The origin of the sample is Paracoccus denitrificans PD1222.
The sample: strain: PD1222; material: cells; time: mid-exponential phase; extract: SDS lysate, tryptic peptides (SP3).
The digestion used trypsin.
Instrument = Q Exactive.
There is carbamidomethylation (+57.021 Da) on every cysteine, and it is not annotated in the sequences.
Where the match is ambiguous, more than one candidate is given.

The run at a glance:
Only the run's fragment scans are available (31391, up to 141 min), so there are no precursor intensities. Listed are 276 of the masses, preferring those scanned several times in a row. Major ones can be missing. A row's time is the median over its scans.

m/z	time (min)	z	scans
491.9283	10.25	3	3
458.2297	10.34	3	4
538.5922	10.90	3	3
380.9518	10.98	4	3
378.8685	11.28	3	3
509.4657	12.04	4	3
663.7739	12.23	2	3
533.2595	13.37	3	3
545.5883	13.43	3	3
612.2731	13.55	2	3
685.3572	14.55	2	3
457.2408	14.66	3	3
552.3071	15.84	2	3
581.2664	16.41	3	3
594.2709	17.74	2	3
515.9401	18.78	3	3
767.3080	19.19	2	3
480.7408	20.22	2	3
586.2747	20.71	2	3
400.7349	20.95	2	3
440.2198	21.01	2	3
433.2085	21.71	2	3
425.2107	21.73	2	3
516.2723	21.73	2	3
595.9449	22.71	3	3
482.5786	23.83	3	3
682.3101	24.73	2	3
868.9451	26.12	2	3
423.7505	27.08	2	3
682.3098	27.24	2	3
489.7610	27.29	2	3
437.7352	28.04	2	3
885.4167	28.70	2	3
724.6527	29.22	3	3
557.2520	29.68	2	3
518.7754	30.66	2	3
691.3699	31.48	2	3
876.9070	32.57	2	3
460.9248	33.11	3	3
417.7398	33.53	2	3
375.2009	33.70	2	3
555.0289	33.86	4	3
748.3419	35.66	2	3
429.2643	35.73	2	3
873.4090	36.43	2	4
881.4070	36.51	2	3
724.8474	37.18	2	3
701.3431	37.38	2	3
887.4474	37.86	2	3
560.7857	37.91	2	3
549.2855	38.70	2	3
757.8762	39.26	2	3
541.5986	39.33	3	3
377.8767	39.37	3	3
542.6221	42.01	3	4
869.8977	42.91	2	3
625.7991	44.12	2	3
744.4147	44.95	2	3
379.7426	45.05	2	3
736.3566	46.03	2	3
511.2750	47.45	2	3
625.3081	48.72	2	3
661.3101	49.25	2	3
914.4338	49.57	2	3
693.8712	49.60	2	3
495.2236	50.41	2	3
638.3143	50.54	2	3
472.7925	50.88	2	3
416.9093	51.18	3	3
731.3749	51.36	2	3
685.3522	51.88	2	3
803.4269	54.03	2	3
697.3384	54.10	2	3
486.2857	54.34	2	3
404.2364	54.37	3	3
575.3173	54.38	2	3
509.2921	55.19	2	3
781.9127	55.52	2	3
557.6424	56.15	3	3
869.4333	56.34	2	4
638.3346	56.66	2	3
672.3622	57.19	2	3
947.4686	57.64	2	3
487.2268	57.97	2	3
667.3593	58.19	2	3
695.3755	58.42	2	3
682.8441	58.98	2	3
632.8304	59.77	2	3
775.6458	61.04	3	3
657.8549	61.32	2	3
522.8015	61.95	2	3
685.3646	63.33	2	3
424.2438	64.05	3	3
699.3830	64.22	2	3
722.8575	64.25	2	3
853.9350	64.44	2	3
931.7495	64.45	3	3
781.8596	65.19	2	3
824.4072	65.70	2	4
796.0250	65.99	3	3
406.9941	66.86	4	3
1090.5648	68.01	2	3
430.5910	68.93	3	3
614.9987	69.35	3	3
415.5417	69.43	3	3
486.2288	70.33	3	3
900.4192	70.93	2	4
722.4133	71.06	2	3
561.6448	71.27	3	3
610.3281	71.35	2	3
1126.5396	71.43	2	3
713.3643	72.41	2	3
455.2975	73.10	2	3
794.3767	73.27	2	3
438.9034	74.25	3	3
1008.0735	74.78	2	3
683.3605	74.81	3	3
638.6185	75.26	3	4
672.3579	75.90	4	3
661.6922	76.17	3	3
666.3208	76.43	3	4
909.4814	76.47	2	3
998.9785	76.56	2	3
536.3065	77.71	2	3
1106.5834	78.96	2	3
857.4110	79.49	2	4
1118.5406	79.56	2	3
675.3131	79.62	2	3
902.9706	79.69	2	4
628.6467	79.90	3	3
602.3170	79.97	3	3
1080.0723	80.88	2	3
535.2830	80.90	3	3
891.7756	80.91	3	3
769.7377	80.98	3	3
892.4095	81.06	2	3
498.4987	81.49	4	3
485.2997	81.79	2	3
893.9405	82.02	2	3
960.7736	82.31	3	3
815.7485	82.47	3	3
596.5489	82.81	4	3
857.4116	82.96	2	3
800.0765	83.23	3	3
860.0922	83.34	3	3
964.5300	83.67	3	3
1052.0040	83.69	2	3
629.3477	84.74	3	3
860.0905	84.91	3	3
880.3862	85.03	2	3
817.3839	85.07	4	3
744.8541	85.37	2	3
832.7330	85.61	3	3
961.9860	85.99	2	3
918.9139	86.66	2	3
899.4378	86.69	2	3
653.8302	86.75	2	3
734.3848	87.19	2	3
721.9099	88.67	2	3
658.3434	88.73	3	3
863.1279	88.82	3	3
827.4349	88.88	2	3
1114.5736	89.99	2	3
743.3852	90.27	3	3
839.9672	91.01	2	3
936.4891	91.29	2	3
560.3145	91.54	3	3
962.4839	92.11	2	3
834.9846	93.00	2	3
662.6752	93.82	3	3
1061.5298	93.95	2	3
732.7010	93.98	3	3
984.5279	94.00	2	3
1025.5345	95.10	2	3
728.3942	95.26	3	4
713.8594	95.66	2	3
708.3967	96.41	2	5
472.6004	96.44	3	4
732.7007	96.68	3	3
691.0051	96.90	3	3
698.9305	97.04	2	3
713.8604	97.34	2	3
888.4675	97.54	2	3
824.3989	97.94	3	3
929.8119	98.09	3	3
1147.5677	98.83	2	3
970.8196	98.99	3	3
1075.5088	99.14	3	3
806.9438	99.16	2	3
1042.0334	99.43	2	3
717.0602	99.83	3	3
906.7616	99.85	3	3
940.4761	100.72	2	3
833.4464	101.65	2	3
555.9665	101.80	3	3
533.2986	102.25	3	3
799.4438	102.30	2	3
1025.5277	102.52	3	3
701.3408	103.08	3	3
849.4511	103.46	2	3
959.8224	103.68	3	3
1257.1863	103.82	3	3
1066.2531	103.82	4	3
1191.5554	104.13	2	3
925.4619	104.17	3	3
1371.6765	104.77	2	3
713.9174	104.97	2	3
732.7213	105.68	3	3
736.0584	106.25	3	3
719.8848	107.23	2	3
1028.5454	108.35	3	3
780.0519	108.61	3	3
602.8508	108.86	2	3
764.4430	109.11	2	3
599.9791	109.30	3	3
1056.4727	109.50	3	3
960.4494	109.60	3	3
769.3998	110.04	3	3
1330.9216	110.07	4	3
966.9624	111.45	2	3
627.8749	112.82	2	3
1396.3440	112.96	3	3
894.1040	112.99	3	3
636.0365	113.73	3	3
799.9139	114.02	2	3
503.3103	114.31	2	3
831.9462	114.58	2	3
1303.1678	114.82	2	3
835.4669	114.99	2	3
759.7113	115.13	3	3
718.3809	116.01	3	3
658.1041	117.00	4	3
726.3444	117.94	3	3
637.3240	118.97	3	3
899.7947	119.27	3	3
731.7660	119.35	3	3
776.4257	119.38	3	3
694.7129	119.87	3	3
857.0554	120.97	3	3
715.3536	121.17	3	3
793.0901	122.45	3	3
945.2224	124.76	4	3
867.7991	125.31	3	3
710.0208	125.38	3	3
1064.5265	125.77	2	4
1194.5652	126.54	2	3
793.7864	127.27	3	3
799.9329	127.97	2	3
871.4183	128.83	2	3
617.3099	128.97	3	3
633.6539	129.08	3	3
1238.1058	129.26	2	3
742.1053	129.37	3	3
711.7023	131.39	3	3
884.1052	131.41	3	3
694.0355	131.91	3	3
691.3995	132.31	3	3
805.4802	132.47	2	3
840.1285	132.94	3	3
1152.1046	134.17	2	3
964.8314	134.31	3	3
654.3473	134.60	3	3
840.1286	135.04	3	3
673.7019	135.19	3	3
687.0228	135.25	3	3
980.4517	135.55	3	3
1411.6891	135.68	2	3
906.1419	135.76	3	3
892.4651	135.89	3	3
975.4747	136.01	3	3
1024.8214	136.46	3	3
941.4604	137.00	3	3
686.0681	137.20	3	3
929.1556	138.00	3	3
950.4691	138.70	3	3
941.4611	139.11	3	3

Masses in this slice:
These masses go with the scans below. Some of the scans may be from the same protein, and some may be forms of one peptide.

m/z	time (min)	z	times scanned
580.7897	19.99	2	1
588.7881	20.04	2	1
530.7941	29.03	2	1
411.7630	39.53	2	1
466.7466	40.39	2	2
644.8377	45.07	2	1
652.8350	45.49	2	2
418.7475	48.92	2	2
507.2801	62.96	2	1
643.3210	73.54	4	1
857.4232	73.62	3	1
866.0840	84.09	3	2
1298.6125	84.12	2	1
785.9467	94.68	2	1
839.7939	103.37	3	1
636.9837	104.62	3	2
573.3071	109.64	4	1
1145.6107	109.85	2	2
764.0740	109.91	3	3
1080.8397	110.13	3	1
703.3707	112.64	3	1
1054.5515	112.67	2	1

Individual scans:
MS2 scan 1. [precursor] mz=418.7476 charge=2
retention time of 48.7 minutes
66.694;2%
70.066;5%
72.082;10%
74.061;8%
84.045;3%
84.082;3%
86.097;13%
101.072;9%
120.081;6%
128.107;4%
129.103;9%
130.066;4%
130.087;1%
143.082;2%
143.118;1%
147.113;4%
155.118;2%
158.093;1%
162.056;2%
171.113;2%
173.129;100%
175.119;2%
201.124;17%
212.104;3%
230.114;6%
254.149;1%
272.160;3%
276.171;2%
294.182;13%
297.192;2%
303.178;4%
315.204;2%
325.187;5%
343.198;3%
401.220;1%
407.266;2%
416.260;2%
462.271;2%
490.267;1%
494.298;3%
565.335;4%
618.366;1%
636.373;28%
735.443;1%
Candidates, best first:
#1 TVAASLFK (confident)
From: Fumarate hydratase class II (fumC, A1B3A9)
Peak annotations: Imm-V (72.082) | a1 (74.061) | Imm-K-NH3 (84.082) | Imm-L/I (86.097) | Imm-F (120.081) | y1-H2O (129.103) | y1-NH3 (130.087) | internal AA (143.082) | internal VA-CO (143.118) | y1 (147.113) | internal VA (171.113) | a2 (173.129) | b2 (201.124) | internal AAS-H2O (212.104) | internal AAS (230.114) | b3-H2O (254.149) | b3 (272.160) | y2-H2O (276.171) | y2 (294.182) | a4 (315.204) | b4-H2O (325.187) | b4 (343.198) | y3 (407.266) | y4 (494.298) | y5 (565.335) | y6-H2O (618.366) | y6 (636.373) | y7 (735.443)

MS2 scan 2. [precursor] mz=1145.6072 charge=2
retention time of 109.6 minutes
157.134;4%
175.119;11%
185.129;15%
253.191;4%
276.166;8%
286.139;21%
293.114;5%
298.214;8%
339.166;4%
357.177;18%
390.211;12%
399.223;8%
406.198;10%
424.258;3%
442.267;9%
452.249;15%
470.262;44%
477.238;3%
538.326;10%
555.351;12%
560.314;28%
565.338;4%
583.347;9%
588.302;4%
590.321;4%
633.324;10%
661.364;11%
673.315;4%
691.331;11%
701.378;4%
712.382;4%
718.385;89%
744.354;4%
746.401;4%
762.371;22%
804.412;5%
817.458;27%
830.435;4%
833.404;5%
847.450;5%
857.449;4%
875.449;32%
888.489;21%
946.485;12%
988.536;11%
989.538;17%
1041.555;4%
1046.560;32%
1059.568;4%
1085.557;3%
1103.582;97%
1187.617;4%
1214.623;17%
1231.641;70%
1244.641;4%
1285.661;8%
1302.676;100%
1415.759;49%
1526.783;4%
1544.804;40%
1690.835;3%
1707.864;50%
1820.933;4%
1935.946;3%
Candidates, best first:
#1 LALGDIYELAQGGTAVGTGLNTR (confident)
From: Fumarate hydratase class II (fumC, A1B3A9)
Peak annotations: a2 (157.134) | y1 (175.119) | b2 (185.129) | y2 (276.166) | internal LGD (286.139) | internal YE (293.114) | b3 (298.214) | internal ALGD (357.177) | y3 (390.211) | internal LGDI (399.223) | internal IYE (406.198) | a5 (442.267) | b5-H2O (452.249) | b5 (470.262) | internal YELA (477.238) | a6 (555.351) | y5 (560.314) | b6-H2O (565.338) | b6 (583.347) | y6 (661.364) | y7 (718.385) | b7 (746.401) | y8 (817.458) | a8 (847.450) | b8-H2O (857.449) | b8 (875.449) | y9 (888.489) | b9 (988.536) | y10 (989.538) | b10-H2O (1041.555) | y11 (1046.560) | b10 (1059.568) | y12-H2O (1085.557) | y12 (1103.582) | y13-NH3 (1214.623) | y13 (1231.641) | b12 (1244.641) | y14-NH3 (1285.661) | y14 (1302.676) | y15 (1415.759) | y16-H2O (1526.783) | y16 (1544.804) | y17-NH3 (1690.835) | y17 (1707.864) | y18 (1820.933)

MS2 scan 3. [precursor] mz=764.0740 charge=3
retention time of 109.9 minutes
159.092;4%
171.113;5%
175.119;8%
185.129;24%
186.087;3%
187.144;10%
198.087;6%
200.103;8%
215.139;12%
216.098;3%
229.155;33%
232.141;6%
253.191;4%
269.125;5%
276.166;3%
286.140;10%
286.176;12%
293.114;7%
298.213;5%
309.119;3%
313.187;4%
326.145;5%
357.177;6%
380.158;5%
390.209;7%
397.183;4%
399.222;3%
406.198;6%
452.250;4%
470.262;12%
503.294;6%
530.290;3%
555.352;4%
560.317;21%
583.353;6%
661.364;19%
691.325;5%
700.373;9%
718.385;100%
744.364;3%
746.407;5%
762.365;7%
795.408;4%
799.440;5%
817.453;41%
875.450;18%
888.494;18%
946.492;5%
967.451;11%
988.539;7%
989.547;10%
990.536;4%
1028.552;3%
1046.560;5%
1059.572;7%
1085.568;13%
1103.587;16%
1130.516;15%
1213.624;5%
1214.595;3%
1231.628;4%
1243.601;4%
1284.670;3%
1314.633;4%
The same neutral mass as scan 2, in a different charge state and at about the same time. Recurring here: that scan's y6, y7, y8, y9, y10, y11, y12 and y13.
Candidates, best first:
#1 LALGDIYELAQGGTAVGTGLNTR (confident)
From: Fumarate hydratase class II (fumC, A1B3A9)
Peak annotations: internal LG (171.113) | y1 (175.119) | b2 (185.129) | internal QG (186.087) | internal NT-H2O (198.087) | internal AQ (200.103) | internal NT (216.098) | y2 (276.166) | internal LGD (286.140) | internal YE (293.114) | b3 (298.213) | internal LAQ (313.187) | internal ALGD (357.177) | y3 (390.209) | internal LGDI (399.222) | internal IYE (406.198) | b5-H2O (452.250) | b5 (470.262) | y4 (503.294) | a6 (555.352) | y5 (560.317) | b6 (583.353) | y6 (661.364) | y7-H2O (700.373) | y7 (718.385) | b7 (746.407) | y8-H2O (799.440) | y8 (817.453) | b8 (875.450) | y9 (888.494) | b9 (988.539) | y10 (989.547) | y11-H2O (1028.552) | y11 (1046.560) | b10 (1059.572) | y12-H2O (1085.568) | y12 (1103.587) | y13-H2O (1213.624) | y13 (1231.628)
Looks chimeric with: TIALYGDYTLADGR/2 at m/z 764.88, with b2 (215.139) | y2 (232.141) | b3 (286.176) | y9 (967.451) | y10 (1130.516) | y11 (1243.601) | y12 (1314.633)

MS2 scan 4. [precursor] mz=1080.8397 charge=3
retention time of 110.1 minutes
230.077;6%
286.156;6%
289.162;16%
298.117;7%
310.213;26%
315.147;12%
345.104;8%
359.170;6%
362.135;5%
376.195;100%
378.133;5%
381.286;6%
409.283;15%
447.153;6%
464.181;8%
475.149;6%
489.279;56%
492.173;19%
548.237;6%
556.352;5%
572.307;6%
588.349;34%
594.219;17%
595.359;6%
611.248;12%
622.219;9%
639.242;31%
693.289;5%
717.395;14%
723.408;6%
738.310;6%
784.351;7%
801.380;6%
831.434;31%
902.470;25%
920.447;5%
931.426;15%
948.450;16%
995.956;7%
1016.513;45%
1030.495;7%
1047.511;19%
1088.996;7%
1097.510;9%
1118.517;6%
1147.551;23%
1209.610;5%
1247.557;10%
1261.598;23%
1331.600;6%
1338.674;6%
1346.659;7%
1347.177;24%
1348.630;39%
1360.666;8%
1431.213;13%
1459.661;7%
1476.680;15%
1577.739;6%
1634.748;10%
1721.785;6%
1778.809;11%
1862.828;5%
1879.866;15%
Candidates, best first:
#1 FDDNFPLVVWQTGSGTQSNMNANEVISNR (confident)
From: Fumarate hydratase class II (fumC, A1B3A9)
Peak annotations: internal DN (230.077) | internal VW (286.156) | y2 (289.162) | internal PLV (310.213) | internal WQ (315.147) | internal DDN (345.104) | y3-NH3 (359.170) | y3 (376.195) | b3 (378.133) | internal PLVV (409.283) | a4 (464.181) | b4-NH3 (475.149) | y4 (489.279) | b4 (492.173) | y5 (588.349) | internal PLVVW (595.359) | a5 (611.248) | b5-NH3 (622.219) | b5 (639.242) | y6 (717.395) | y7 (831.434) | y8 (902.470) | a8 (920.447) | b8-NH3 (931.426) | b8 (948.450) | y19-NH3²⁺ (995.956) | y9 (1016.513) | b9-NH3 (1030.495) | b9 (1047.511) | y20-NH3²⁺ (1088.996) | y20²⁺ (1097.510) | y10 (1147.551) | y11 (1261.598) | y12-NH3 (1331.600) | y12 (1348.630) | y13-NH3 (1459.661) | y13 (1476.680) | y14 (1577.739) | y15 (1634.748) | y16 (1721.785) | y17 (1778.809) | y18-NH3 (1862.828) | y18 (1879.866)

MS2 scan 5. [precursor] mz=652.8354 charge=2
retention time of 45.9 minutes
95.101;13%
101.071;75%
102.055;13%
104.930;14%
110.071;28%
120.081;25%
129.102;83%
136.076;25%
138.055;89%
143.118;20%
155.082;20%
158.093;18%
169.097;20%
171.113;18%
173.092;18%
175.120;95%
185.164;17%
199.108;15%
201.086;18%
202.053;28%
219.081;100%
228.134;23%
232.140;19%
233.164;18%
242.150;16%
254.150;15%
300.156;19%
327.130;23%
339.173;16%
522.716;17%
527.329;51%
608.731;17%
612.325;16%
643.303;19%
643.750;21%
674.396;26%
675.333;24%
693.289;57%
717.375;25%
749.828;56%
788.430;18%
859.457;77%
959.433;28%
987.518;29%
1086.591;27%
Candidates, best first:
#1 AM(ox)VQAASEVVAGR (confident)
From: Fumarate hydratase class II (fumC, A1B3A9)
Peak annotations: Imm-Q (101.071) | Imm-E (102.055) | b2-CH4SO (155.082) | y1-NH3 (158.093) | y1 (175.120) | b2 (219.081) | internal VAG (228.134) | y2 (232.140) | b3-CH4SO (254.150) | y7 (717.375) | y8 (788.430) | y9 (859.457) | y10 (987.518) | y11 (1086.591)

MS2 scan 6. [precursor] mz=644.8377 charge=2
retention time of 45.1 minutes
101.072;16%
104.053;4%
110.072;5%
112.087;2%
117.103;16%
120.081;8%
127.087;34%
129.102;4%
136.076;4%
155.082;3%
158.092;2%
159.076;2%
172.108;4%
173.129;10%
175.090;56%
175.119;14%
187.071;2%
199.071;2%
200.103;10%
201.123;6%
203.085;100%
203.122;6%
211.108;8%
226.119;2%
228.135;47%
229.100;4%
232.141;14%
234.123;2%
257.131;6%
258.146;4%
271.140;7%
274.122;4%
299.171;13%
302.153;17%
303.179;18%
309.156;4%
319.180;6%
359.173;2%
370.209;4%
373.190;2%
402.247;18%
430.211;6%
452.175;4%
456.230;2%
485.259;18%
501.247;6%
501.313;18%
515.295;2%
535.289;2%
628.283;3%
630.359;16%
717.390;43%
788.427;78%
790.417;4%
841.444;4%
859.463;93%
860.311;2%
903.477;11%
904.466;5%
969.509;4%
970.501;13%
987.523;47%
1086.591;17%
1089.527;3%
Relative to scan 5, the neutral mass is about 16.00 Da lighter. Recurring here: scan 5's y1, y2, y7, y8, y9, y10 and y11. Moved by the same mass: that scan's b2 to 203.085.
Candidates, best first:
#1 AMVQAASEVVAGR (confident)
From: Fumarate hydratase class II (fumC, A1B3A9)
Peak annotations: Imm-Q (101.072) | Imm-M (104.053) | Imm-R-NH3 (112.087) | y1-NH3 (158.092) | internal AS (159.076) | internal QA-CO (172.108) | a2 (175.090) | y1 (175.119) | internal QA (200.103) | b2 (203.085) | internal VQ (228.135) | y2 (232.141) | internal QAA (271.140) | internal VQA (299.171) | b3 (302.153) | y3 (303.179) | internal MVQ (359.173) | internal VQAA (370.209) | y4 (402.247) | b4 (430.211) | y10-H2O²⁺ (485.259) | b5 (501.247) | y5 (501.313) | y11-NH3²⁺ (535.289) | y6 (630.359) | y7 (717.390) | y8 (788.427) | y9 (859.463) | y10-H2O (969.509) | y10-NH3 (970.501) | y10 (987.523) | y11 (1086.591)

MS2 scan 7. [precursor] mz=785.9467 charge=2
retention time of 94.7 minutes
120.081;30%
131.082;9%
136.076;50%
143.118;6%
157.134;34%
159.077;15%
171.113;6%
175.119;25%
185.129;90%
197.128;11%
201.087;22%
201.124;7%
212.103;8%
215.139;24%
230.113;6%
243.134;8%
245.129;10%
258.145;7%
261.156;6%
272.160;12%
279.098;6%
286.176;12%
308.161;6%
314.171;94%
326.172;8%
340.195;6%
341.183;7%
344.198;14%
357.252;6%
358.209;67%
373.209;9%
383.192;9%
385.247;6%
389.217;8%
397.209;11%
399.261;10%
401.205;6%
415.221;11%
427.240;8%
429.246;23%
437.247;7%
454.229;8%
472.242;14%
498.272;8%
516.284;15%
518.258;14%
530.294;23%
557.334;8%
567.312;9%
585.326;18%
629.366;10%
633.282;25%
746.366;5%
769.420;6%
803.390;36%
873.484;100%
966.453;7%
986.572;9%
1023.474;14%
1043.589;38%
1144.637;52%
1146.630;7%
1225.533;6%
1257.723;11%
Candidates, best first:
#1 IAEITGLPFVTAPNK (confident)
From: Fumarate hydratase class II (fumC, A1B3A9)
Peak annotations: Imm-F (120.081) | internal TG-CO (131.082) | internal GL-CO (143.118) | a2 (157.134) | internal TG (159.077) | internal GL (171.113) | b2 (185.129) | internal IT-H2O (197.128) | internal AE (201.087) | internal VT (201.124) | internal PN (212.103) | internal IT (215.139) | internal EI (243.134) | internal PF (245.129) | y2 (261.156) | internal ITG (272.160) | a3 (286.176) | b3 (314.171) | y3-NH3 (341.183) | internal PFV (344.198) | y3 (358.209) | internal ITGL (385.247) | internal EITG (401.205) | internal AEIT (415.221) | y4 (429.246) | y8²⁺ (437.247) | internal PFVTA (516.284) | y5 (530.294) | a6 (557.334) | b6-H2O (567.312) | b6 (585.326) | y6 (629.366) | y8 (873.484) | y9 (986.572) | y10 (1043.589) | y11 (1144.637) | y12 (1257.723)

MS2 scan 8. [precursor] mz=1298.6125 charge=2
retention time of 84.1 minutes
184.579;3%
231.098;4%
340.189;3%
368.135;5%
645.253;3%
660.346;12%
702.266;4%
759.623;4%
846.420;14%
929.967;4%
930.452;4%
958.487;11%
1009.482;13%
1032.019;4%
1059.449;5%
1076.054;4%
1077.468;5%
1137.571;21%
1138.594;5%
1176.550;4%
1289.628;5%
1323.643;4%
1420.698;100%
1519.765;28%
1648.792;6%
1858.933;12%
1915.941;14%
Candidates, best first:
#1 TETDSFGPLEVPADKYWGAQTQR (probable)
From: Fumarate hydratase class II (fumC, A1B3A9)
Peak annotations: b2 (231.098) | internal PLE (340.189) | y6 (660.346) | y7 (846.420) | y16²⁺ (929.967) | y17²⁺ (958.487) | y8 (1009.482) | y18²⁺ (1032.019) | b10-H2O (1059.449) | b10 (1077.468) | y9 (1137.571) | b11 (1176.550) | p-H2O²⁺ (1289.628) | y11 (1323.643) | y12 (1420.698) | y13 (1519.765) | y14 (1648.792) | y16 (1858.933) | y17 (1915.941)

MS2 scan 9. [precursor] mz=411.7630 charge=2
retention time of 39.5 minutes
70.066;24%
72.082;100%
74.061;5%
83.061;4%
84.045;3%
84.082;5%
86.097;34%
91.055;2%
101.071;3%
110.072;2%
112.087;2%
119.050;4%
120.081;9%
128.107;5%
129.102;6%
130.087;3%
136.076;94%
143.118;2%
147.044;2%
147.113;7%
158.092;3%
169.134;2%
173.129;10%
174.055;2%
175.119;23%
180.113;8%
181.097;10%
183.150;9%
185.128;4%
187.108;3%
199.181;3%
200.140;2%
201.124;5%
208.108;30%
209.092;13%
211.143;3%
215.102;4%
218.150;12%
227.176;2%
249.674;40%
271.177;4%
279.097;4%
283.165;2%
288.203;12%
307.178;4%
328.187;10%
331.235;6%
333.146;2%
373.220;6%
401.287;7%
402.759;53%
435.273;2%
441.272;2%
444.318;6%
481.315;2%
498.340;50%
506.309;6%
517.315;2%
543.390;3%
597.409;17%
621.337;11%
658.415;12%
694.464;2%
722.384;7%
Candidates, best first:
#1 QPVPIIR (confident)
From: Fumarate hydratase class II (fumC, A1B3A9)
Peak annotations: Imm-P (70.066) | Imm-V (72.082) | Imm-Q-NH3 (84.045) | Imm-L/I (86.097) | a1 (101.071) | Imm-R-NH3 (112.087) | y1-NH3 (158.092) | y1 (175.119) | internal PI-CO (183.150) | internal II-CO (199.181) | b2-H2O (208.108) | b2-NH3 (209.092) | internal PI (211.143) | internal II (227.176) | y4²⁺ (249.674) | y2-NH3 (271.177) | y2 (288.203) | b3-H2O (307.178) | y3 (401.287) | p-H2O²⁺ (402.759) | y4-NH3 (481.315) | y4 (498.340) | b5-H2O (517.315) | y5 (597.409) | y6 (694.464)
Looks chimeric with: VTDAFLR/2 at m/z 411.23, with b2 (201.124) | y3 (435.273) | y4 (506.309) | y5 (621.337) | y6 (722.384)

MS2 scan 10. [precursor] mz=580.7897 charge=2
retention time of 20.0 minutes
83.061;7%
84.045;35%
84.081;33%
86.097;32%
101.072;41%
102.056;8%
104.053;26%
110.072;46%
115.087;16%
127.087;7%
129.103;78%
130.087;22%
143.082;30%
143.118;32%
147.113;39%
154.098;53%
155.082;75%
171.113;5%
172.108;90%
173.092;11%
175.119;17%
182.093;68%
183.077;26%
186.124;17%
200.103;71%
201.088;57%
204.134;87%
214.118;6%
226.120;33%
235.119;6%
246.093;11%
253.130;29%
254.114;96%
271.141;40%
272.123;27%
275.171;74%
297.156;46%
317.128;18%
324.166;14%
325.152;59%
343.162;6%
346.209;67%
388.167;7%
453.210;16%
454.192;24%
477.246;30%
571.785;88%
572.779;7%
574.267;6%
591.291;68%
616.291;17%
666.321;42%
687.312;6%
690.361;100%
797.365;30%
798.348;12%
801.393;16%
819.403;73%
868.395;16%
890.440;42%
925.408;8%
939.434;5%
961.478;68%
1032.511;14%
Candidates, best first:
#1 QAAAEVNMAAGK (confident)
From: Fumarate hydratase class II (fumC, A1B3A9)
Peak annotations: Imm-E-H2O (84.045) | Imm-K-NH3 (84.081) | a1 (101.072) | Imm-E (102.056) | Imm-M (104.053) | internal AA-CO (115.087) | y1-H2O (129.103) | y1-NH3 (130.087) | internal AA (143.082) | y1 (147.113) | a2 (172.108) | internal AE-CO (173.092) | b2-H2O (182.093) | b2-NH3 (183.077) | y2-H2O (186.124) | b2 (200.103) | internal AE (201.088) | y2 (204.134) | internal VN (214.118) | internal NM (246.093) | b3-H2O (253.130) | b3-NH3 (254.114) | b3 (271.141) | internal AAE (272.123) | y3 (275.171) | internal NMA (317.128) | b4-H2O (324.166) | b4-NH3 (325.152) | internal EVN (343.162) | y4 (346.209) | internal NMAA (388.167) | b5-H2O (453.210) | b5-NH3 (454.192) | y5 (477.246) | p-H2O²⁺ (571.785) | y6-NH3 (574.267) | y6 (591.291) | b7-H2O (666.321) | y7 (690.361) | b8-H2O (797.365) | b8-NH3 (798.348) | y8-H2O (801.393) | y8 (819.403) | b9-H2O (868.395) | y9 (890.440) | b10-H2O (939.434) | y10 (961.478) | y11 (1032.511)

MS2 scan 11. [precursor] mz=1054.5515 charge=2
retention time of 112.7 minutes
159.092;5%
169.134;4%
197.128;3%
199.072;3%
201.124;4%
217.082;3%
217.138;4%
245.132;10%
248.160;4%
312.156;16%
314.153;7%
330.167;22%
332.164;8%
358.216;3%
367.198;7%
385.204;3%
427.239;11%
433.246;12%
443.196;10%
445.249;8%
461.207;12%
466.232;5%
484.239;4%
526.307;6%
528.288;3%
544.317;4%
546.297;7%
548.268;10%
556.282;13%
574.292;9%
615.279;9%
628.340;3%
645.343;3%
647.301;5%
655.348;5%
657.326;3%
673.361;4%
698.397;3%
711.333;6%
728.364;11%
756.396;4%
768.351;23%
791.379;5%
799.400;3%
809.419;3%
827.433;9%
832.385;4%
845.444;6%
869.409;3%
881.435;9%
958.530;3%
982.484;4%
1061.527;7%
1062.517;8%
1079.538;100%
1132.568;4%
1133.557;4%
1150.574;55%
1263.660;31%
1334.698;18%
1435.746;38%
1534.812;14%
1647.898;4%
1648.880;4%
Candidates, best first:
#1 ESLMLVTALAPTIGYDNATK (confident)
From: Fumarate hydratase class II (fumC, A1B3A9)
Peak annotations: b2-H2O (199.072) | internal SL (201.124) | b2 (217.082) | internal LM-CO (217.138) | internal LM (245.132) | y2 (248.160) | b3-H2O (312.156) | internal SLM-H2O (314.153) | b3 (330.167) | internal SLM (332.164) | internal LML (358.216) | b4-H2O (443.196) | internal SLML (445.249) | b4 (461.207) | a5 (546.297) | y5 (548.268) | b5-H2O (556.282) | b5 (574.292) | internal PTIGYD (647.301) | b6-H2O (655.348) | b6 (673.361) | y6 (711.333) | b7-H2O (756.396) | y7 (768.351) | b8-H2O (827.433) | b8 (845.444) | y8 (881.435) | b9 (958.530) | y9 (982.484) | y10-H2O (1061.527) | y10-NH3 (1062.517) | y10 (1079.538) | y11-H2O (1132.568) | y11-NH3 (1133.557) | y11 (1150.574) | y12 (1263.660) | y13 (1334.698) | y14 (1435.746) | y15 (1534.812) | y16 (1647.898)

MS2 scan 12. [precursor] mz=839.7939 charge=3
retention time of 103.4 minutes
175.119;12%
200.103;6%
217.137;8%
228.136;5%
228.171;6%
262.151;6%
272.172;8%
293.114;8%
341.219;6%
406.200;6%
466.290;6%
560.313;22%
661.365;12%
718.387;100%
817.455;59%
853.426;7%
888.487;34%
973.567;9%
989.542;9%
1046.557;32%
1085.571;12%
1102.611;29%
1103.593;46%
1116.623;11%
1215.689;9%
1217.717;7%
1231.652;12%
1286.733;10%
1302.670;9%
Relative to scan 3, this peptide measures about 227.16 Da heavier. Recurring here: scan 3's y6, y7, y8, y9, y10, y11, y12 and y13. Moved by the same mass: scan 3's b7 to 973.567 (b9 here), b8 to 1102.611 (b10 here), b9 to 1215.689 (b11 here), b10 to 1286.733 (b12 here).
Candidates, best first:
#1 VKLALGDIYELAQGGTAVGTGLNTR (confident)
From: Fumarate hydratase class II (fumC, A1B3A9)
Peak annotations: y1 (175.119) | internal AQ (200.103) | internal LN (228.136) | b2 (228.171) | internal YE (293.114) | internal IYE (406.200) | y5 (560.313) | y6 (661.365) | y7 (718.387) | y8 (817.455) | y9 (888.487) | b9 (973.567) | y10 (989.542) | y11 (1046.557) | b10-NH3 (1085.571) | b10 (1102.611) | y12 (1103.593) | b11 (1215.689) | y13 (1231.652) | b12 (1286.733) | y14 (1302.670)

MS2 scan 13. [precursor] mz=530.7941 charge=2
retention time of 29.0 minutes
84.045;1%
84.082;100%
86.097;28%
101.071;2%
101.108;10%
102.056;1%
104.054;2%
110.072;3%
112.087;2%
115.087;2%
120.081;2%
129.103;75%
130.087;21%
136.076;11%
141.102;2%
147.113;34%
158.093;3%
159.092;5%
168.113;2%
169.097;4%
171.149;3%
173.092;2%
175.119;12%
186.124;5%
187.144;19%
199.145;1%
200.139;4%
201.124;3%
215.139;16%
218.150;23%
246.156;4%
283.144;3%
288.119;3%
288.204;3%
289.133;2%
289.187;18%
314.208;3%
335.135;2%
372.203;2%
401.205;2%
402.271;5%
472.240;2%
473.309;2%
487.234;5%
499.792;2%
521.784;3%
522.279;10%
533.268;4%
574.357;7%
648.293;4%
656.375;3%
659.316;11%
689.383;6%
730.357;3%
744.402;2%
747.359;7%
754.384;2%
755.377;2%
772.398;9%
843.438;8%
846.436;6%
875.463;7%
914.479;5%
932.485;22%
Candidates, best first:
#1 KGWDTAIAAK (confident)
From: Fumarate hydratase class II (fumC, A1B3A9)
Peak annotations: Imm-K-NH3 (84.082) | Imm-L/I (86.097) | a1 (101.108) | y1-H2O (129.103) | y1-NH3 (130.087) | y1 (147.113) | Imm-W (159.092) | b2-H2O (168.113) | b2-NH3 (169.097) | internal TA (173.092) | b2 (186.124) | y2-H2O (200.139) | y2-NH3 (201.124) | y2 (218.150) | internal DTA (288.119) | y3 (289.187) | b3 (372.203) | internal DTAI (401.205) | y4 (402.271) | y5 (473.309) | b4 (487.234) | p-H2O²⁺ (521.784) | p-NH3²⁺ (522.279) | y6 (574.357) | b6 (659.316) | y7 (689.383) | a7 (744.402) | b7-H2O (754.384) | b7-NH3 (755.377) | b7 (772.398) | b8 (843.438) | y8 (875.463) | b9 (914.479) | y9 (932.485)

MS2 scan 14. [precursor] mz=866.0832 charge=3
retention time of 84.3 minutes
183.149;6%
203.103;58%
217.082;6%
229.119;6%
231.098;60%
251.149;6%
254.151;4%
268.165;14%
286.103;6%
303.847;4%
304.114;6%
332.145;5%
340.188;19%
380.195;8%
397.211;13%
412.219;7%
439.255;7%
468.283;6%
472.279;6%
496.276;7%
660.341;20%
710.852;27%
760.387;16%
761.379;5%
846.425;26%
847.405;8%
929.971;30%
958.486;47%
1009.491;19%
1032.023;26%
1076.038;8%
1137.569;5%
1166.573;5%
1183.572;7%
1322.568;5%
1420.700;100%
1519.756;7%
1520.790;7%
The same neutral mass as scan 8, at another charge and at about the same time. The peaks in common include scan 8's y7, y8, y9, y12, y13, y16²⁺, y17²⁺ and y18²⁺.
Candidates, best first:
#1 TETDSFGPLEVPADKYWGAQTQR (confident)
From: Fumarate hydratase class II (fumC, A1B3A9)
Peak annotations: a2 (203.103) | internal TD (217.082) | internal EV (229.119) | b2 (231.098) | internal GPL (268.165) | internal TDS-H2O (286.103) | internal TDS (304.114) | b3 (332.145) | internal PLE (340.188) | internal GPLE (397.211) | internal PADK (412.219) | internal PLEV (439.255) | y6 (660.341) | y12²⁺ (710.852) | y13²⁺ (760.387) | y7 (846.425) | y16²⁺ (929.971) | y17²⁺ (958.486) | y8 (1009.491) | y18²⁺ (1032.023) | y9 (1137.569) | y21²⁺ (1183.572) | y12 (1420.700) | y13 (1519.756)

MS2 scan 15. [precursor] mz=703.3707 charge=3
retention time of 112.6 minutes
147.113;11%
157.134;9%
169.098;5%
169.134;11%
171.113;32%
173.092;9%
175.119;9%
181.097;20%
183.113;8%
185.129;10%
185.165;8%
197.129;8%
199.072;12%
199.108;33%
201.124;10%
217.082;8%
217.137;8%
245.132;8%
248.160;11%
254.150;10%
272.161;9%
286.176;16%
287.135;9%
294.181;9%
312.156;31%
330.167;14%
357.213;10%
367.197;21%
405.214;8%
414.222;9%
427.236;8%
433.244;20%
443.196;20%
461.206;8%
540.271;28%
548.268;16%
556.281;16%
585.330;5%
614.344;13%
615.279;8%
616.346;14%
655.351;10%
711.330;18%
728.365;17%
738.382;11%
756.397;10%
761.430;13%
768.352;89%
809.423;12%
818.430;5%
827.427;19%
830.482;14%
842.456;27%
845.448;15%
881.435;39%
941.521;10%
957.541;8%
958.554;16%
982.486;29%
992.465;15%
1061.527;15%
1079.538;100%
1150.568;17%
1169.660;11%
Same neutral mass as scan 11, in a different charge state and at about the same time. The peaks in common include scan 11's y2, y5, y6, y7, y8, y9, y10 and y11.
Candidates, best first:
#1 ESLMLVTALAPTIGYDNATK (confident)
From: Fumarate hydratase class II (fumC, A1B3A9)
Peak annotations: y1 (147.113) | internal AL-CO (157.134) | internal AP (169.098) | internal IG (171.113) | internal TA (173.092) | internal PT-H2O (181.097) | internal SL-H2O (183.113) | internal AL (185.129) | b2-H2O (199.072) | internal PT (199.108) | internal SL (201.124) | b2 (217.082) | internal LM-CO (217.137) | internal LM (245.132) | y2 (248.160) | internal VTA-H2O (254.150) | internal VTA (272.161) | internal TAL (286.176) | internal NAT (287.135) | b3-H2O (312.156) | b3 (330.167) | internal TALA (357.213) | y4 (433.244) | b4-H2O (443.196) | b4 (461.206) | y10²⁺ (540.271) | y5 (548.268) | b5-H2O (556.281) | b6-H2O (655.351) | y6 (711.330) | b7-H2O (756.397) | y7 (768.352) | b8-H2O (827.427) | b8 (845.448) | y8 (881.435) | y9 (982.486) | y10-H2O (1061.527) | y10 (1079.538) | y11 (1150.568)

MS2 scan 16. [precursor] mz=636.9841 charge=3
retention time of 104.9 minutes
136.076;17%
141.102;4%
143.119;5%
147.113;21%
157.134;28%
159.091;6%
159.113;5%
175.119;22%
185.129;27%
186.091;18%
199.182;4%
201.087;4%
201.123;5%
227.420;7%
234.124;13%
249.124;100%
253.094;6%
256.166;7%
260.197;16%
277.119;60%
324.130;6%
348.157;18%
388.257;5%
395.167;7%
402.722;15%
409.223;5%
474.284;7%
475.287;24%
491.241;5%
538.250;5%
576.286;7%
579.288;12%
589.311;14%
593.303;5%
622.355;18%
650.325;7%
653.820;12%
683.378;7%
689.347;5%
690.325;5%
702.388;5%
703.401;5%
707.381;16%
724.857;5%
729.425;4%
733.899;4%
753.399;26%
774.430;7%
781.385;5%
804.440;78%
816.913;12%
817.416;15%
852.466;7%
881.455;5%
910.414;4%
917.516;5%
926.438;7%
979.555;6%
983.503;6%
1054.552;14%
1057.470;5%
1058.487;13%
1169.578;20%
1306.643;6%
Candidates, best first:
#1 FEALAAHDAMVMFSGALK (confident)
From: Fumarate hydratase class II (fumC, A1B3A9)
Peak annotations: y1 (147.113) | internal AL-CO (157.134) | internal AL (185.129) | internal EA (201.087) | a2 (249.124) | internal HD (253.094) | internal ALA (256.166) | y2 (260.197) | b2 (277.119) | internal AHD (324.130) | b3 (348.157) | y4 (388.257) | internal AAHD (395.167) | y5 (475.287) | y11-H2O²⁺ (576.286) | y6 (622.355) | y12²⁺ (653.820) | y13²⁺ (689.347) | y14²⁺ (724.857) | y7 (753.399) | y15²⁺ (781.385) | y16²⁺ (816.913) | y16²⁺ isotope (817.416) | y8 (852.466) | b9 (926.438) | y9 (983.503) | y10 (1054.552) | b10 (1057.470) | y11 (1169.578) | y12 (1306.643)

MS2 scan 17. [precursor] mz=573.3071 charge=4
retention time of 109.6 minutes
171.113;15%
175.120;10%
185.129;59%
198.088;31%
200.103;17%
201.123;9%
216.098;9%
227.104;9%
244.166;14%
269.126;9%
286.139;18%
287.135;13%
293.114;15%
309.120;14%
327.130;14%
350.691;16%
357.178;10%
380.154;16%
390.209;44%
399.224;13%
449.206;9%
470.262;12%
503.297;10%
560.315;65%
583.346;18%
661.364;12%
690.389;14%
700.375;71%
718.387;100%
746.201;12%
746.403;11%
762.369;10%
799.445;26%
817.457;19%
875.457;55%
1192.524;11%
The same neutral mass as scan 2, in a different charge state and at about the same time. Shared peaks include scan 2's b7, b8, y1, y3, y5, y6, y7 and y8.
Candidates, best first:
#1 LALGDIYELAQGGTAVGTGLNTR (confident)
From: Fumarate hydratase class II (fumC, A1B3A9)
Peak annotations: internal LG (171.113) | y1 (175.120) | b2 (185.129) | internal NT-H2O (198.088) | internal AQ (200.103) | internal NT (216.098) | internal LGD (286.139) | internal GGTA (287.135) | internal YE (293.114) | y7-H2O²⁺ (350.691) | internal ALGD (357.178) | y3 (390.209) | internal LGDI (399.224) | internal GDIY (449.206) | b5 (470.262) | y4 (503.297) | y5 (560.315) | b6 (583.346) | y6 (661.364) | y7-H2O (700.375) | y7 (718.387) | b7 (746.403) | y8-H2O (799.445) | y8 (817.457) | b8 (875.457)

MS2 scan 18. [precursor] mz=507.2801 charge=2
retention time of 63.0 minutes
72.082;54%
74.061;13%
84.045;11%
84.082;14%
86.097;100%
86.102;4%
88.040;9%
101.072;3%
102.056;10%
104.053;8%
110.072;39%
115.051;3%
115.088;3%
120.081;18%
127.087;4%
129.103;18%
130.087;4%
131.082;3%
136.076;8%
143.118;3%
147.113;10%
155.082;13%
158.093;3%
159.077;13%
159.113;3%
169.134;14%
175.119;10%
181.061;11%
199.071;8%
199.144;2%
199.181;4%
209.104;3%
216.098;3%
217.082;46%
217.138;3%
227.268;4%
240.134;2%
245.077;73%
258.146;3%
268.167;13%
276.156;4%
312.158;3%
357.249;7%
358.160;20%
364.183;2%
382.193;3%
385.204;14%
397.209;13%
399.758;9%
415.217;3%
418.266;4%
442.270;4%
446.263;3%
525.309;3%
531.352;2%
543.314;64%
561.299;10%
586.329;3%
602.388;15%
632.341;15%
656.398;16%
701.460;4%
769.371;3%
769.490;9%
Candidates, best first:
#1 DELLPGLEK (confident)
From: Fumarate hydratase class II (fumC, A1B3A9)
Peak annotations: Imm-E-H2O (84.045) | Imm-K-NH3 (84.082) | Imm-L/I (86.097) | a1 (88.040) | Imm-E (102.056) | internal PG-CO (127.087) | y1-H2O (129.103) | y1-NH3 (130.087) | y1 (147.113) | internal PG (155.082) | a2 (217.082) | b2 (245.077) | y2-H2O (258.146) | internal LPG (268.167) | y2 (276.156) | b3 (358.160) | internal PGLE (397.209) | y4 (446.263) | y5-H2O (525.309) | y5 (543.314) | y6 (656.398) | y7 (769.490)

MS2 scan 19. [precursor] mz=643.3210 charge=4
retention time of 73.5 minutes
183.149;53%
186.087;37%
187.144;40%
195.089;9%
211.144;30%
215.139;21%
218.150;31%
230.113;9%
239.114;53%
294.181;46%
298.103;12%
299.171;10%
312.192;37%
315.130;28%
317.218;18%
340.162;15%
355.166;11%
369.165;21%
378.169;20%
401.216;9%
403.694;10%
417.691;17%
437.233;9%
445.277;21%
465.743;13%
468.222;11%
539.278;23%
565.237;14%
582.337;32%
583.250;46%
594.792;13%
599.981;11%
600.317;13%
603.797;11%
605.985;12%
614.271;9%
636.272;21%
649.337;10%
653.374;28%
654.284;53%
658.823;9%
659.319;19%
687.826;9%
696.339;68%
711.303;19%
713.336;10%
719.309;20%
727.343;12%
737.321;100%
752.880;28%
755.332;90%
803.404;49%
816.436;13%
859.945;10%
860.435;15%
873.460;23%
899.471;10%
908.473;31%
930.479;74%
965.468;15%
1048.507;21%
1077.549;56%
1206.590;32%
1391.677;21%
Candidates, best first:
#1 THTQDATPLTLGQEFGGYAHQVAK (confident)
From: Fumarate hydratase class II (fumC, A1B3A9)
Peak annotations: internal PL-CO (183.149) | internal GQ (186.087) | internal LT-CO (187.144) | internal PL (211.144) | internal LT (215.139) | y2 (218.150) | internal TQ (230.113) | b2 (239.114) | internal TPL-H2O (294.181) | internal LGQ (299.171) | internal TPL (312.192) | internal QDA (315.130) | y3 (317.218) | b3 (340.162) | b7-H2O²⁺ (369.165) | b7²⁺ (378.169) | b8-H2O²⁺ (417.691) | y8²⁺ (437.233) | y4 (445.277) | y9²⁺ (465.743) | b4 (468.222) | y10²⁺ (539.278) | b5-H2O (565.237) | y5 (582.337) | b5 (583.250) | y11-H2O²⁺ (594.792) | y11²⁺ (603.797) | y17³⁺ (605.985) | b6-H2O (636.272) | y6 (653.374) | b6 (654.284) | y12-H2O²⁺ (658.823) | y12-NH3²⁺ (659.319) | y13-NH3²⁺ (687.826) | y13²⁺ (696.339) | b7-H2O (737.321) | y14²⁺ (752.880) | b7 (755.332) | y15²⁺ (803.404) | y7 (816.436) | y16²⁺ (859.945) | y8 (873.460) | y17-H2O²⁺ (899.471) | y17²⁺ (908.473) | y9 (930.479) | b9 (965.468) | b10-H2O (1048.507) | y10 (1077.549) | y11 (1206.590) | y13 (1391.677)

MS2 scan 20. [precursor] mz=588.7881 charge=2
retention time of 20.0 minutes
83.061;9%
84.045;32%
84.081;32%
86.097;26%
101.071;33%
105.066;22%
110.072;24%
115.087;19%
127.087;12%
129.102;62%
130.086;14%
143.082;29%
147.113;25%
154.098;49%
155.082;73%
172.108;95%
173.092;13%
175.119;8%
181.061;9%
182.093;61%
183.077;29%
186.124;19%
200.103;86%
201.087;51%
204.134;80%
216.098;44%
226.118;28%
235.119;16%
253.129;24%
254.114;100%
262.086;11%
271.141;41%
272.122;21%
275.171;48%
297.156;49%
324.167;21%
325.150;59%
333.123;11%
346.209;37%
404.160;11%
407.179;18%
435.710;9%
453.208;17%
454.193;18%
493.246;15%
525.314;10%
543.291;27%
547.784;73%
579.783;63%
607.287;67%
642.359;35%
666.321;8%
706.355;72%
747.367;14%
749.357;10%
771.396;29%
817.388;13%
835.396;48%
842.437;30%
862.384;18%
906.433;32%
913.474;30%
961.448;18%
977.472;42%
Against scan 10, this peptide measures about 16.00 Da heavier. Shared peaks include that scan's b2, b3, y1, y2, y3 and y4. Shifted by that mass: that scan's y5 to 493.246, y6 to 607.287, y7 to 706.355, y8 to 835.396, y9 to 906.433.
Candidates, best first:
#1 QAAAEVNM(ox)AAGK (confident)
From: Fumarate hydratase class II (fumC, A1B3A9)
Peak annotations: Imm-E-H2O (84.045) | Imm-K-NH3 (84.081) | a1 (101.071) | internal AA-CO (115.087) | y1-H2O (129.102) | y1-NH3 (130.086) | internal AA (143.082) | y1 (147.113) | a2 (172.108) | internal AE-CO (173.092) | b2-H2O (182.093) | b2-NH3 (183.077) | y2-H2O (186.124) | b2 (200.103) | internal AE (201.087) | y2 (204.134) | b3-H2O (253.129) | b3-NH3 (254.114) | internal NM(ox) (262.086) | b3 (271.141) | internal AAE (272.122) | y3 (275.171) | b4-H2O (324.167) | b4-NH3 (325.150) | internal NM(ox)A (333.123) | y4 (346.209) | internal NM(ox)AA (404.160) | b5-H2O (453.208) | b5-NH3 (454.193) | y5 (493.246) | y6-CH4SO (543.291) | p-H2O²⁺ (579.783) | y6 (607.287) | y7-CH4SO (642.359) | b7-H2O (666.321) | y7 (706.355) | y8-CH4SO (771.396) | y8-H2O (817.388) | y8 (835.396) | y9-CH4SO (842.437) | y9 (906.433) | y10-CH4SO (913.474) | y10 (977.472)

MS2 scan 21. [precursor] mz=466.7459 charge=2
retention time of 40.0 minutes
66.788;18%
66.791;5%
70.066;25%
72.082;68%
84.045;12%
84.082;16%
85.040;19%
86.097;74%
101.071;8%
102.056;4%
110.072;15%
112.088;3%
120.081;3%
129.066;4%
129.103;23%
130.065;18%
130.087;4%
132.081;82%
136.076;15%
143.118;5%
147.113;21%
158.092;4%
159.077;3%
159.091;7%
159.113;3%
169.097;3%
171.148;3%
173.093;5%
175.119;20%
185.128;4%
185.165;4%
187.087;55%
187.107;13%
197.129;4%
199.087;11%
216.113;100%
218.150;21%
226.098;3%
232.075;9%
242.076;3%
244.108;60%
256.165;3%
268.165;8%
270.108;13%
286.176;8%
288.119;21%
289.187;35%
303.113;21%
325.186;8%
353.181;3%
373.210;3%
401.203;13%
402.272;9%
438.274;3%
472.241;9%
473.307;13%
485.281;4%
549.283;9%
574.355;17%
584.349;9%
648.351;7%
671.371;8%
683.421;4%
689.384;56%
Against scan 13, this peptide measures about 128.10 Da lighter. Shared peaks include that scan's y1, y2, y3, y4, y5, y6 and y7. Shifted by that mass: that scan's b3 to 244.108 (b2 here).
Candidates, best first:
#1 GWDTAIAAK (confident)
From: Fumarate hydratase class II (fumC, A1B3A9)
Peak annotations: Imm-K-NH3 (84.082) | Imm-L/I (86.097) | y1-H2O (129.103) | y1-NH3 (130.087) | y1 (147.113) | Imm-W (159.091) | internal TA (173.093) | internal AI (185.128) | a2 (216.113) | y2 (218.150) | b2-H2O (226.098) | b2 (244.108) | internal AIA (256.165) | internal TAI-H2O (268.165) | internal DTA-H2O (270.108) | internal TAI (286.176) | internal DTA (288.119) | y3 (289.187) | internal DTAI (401.203) | y4 (402.272) | y5 (473.307) | y6 (574.355) | y7-H2O (671.371) | y7 (689.384)

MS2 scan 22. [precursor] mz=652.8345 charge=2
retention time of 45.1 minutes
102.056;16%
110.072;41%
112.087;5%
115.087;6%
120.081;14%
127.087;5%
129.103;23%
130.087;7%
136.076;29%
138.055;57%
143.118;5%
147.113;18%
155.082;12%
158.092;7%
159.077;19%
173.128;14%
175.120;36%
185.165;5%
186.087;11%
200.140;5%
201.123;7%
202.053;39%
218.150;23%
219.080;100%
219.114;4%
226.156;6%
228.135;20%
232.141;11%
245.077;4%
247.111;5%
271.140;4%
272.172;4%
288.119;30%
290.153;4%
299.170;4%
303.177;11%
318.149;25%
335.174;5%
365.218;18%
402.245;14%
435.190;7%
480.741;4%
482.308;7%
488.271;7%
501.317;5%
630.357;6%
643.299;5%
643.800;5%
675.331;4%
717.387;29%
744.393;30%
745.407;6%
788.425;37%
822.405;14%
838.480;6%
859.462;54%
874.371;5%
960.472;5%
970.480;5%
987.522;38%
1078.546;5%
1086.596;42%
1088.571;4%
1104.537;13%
Same precursor as scan 5. Recurring here: scan 5's b2, y1, y2, y7, y8, y9, y10 and y11.
Candidates, best first:
#1 AM(ox)VQAASEVVAGR (confident)
From: Fumarate hydratase class II (fumC, A1B3A9)
Peak annotations: Imm-E (102.056) | Imm-R-NH3 (112.087) | b2-CH4SO (155.082) | y1-NH3 (158.092) | internal AS (159.077) | y1 (175.120) | internal VQ-CO (200.140) | b2 (219.080) | internal M(ox)V-CO (219.114) | internal VQ (228.135) | y2 (232.141) | internal M(ox)V (247.111) | internal QAA (271.140) | internal ASE (288.119) | a3 (290.153) | internal VQA (299.170) | y3 (303.177) | b3 (318.149) | y4 (402.245) | y5 (501.317) | y6 (630.357) | y7 (717.387) | y8 (788.425) | y9 (859.462) | y10 (987.522) | y11 (1086.596)

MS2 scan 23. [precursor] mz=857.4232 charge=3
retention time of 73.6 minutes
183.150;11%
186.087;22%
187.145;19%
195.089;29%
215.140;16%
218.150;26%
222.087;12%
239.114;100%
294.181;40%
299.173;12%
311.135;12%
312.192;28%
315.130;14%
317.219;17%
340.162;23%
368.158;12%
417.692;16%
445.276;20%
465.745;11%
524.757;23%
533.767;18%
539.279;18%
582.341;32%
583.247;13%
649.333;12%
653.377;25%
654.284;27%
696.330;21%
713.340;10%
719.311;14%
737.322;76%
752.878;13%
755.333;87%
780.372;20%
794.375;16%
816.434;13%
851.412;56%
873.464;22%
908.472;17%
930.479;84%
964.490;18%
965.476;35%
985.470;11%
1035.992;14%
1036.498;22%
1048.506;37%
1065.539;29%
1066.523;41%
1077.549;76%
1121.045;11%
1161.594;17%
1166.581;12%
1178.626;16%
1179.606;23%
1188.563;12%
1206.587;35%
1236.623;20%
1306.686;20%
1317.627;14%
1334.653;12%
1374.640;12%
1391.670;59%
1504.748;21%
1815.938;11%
The same neutral mass as scan 19, at another charge and at about the same time. Shared peaks include scan 19's y9²⁺, y10, y10²⁺, y11, y13, y13²⁺, y14²⁺ and y17²⁺.
Candidates, best first:
#1 THTQDATPLTLGQEFGGYAHQVAK (confident)
From: Fumarate hydratase class II (fumC, A1B3A9)
Peak annotations: internal GQ (186.087) | internal LT-CO (187.145) | internal LT (215.140) | y2 (218.150) | b2 (239.114) | internal TPL-H2O (294.181) | internal LGQ (299.173) | internal TPL (312.192) | internal QDA (315.130) | y3 (317.219) | b3 (340.162) | b8-H2O²⁺ (417.692) | y4 (445.276) | y9²⁺ (465.745) | b10-H2O²⁺ (524.757) | b10²⁺ (533.767) | y10²⁺ (539.279) | y5 (582.341) | b5 (583.247) | y6 (653.377) | b6 (654.284) | y13²⁺ (696.330) | b7-H2O (737.322) | y14²⁺ (752.878) | b7 (755.333) | y7 (816.434) | p-H2O³⁺ (851.412) | y8 (873.464) | y17²⁺ (908.472) | y9 (930.479) | b9 (965.476) | b10-H2O (1048.506) | b10 (1066.523) | y10 (1077.549) | b11-H2O (1161.594) | y22²⁺ (1166.581) | b11 (1179.606) | y11 (1206.587) | b12 (1236.623) | y12-NH3 (1317.627) | y12 (1334.653) | y13-NH3 (1374.640) | y13 (1391.670) | y14 (1504.748) | y17 (1815.938)

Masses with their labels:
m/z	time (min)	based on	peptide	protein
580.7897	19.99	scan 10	QAAAEVNMAAGK	fumC
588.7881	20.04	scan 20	QAAAEVNM(ox)AAGK	fumC
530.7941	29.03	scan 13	KGWDTAIAAK	fumC
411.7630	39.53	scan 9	QPVPIIR	fumC
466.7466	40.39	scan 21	GWDTAIAAK	fumC
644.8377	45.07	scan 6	AMVQAASEVVAGR	fumC
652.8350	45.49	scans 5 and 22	AM(ox)VQAASEVVAGR	fumC
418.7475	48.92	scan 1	TVAASLFK	fumC
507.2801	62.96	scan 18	DELLPGLEK	fumC
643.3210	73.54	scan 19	THTQDATPLTLGQEFGGYAHQVAK	fumC
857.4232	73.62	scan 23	THTQDATPLTLGQEFGGYAHQVAK	fumC
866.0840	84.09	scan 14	TETDSFGPLEVPADKYWGAQTQR	fumC
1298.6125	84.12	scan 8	TETDSFGPLEVPADKYWGAQTQR	fumC
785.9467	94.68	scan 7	IAEITGLPFVTAPNK	fumC
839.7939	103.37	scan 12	VKLALGDIYELAQGGTAVGTGLNTR	fumC
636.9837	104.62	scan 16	FEALAAHDAMVMFSGALK	fumC
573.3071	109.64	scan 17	LALGDIYELAQGGTAVGTGLNTR	fumC
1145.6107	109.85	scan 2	LALGDIYELAQGGTAVGTGLNTR	fumC
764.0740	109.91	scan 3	LALGDIYELAQGGTAVGTGLNTR	fumC
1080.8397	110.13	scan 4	FDDNFPLVVWQTGSGTQSNMNANEVISNR	fumC
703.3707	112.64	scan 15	ESLMLVTALAPTIGYDNATK	fumC
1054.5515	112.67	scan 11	ESLMLVTALAPTIGYDNATK	fumC

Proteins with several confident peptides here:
- Scans 1, 2, 3, 4, 5, 6, 7, 8, 9, 10, 11, 12, 13, 14, 15, 16, 17, 18, 19, 20, 21, 22 and 23: 15 peptides of Fumarate hydratase class II (fumC, A1B3A9). These scans cover residues 7-29, 41-47, 54-65, 73-114, 159-167, 188-211, 216-291 and 405-424 of its 465 residues.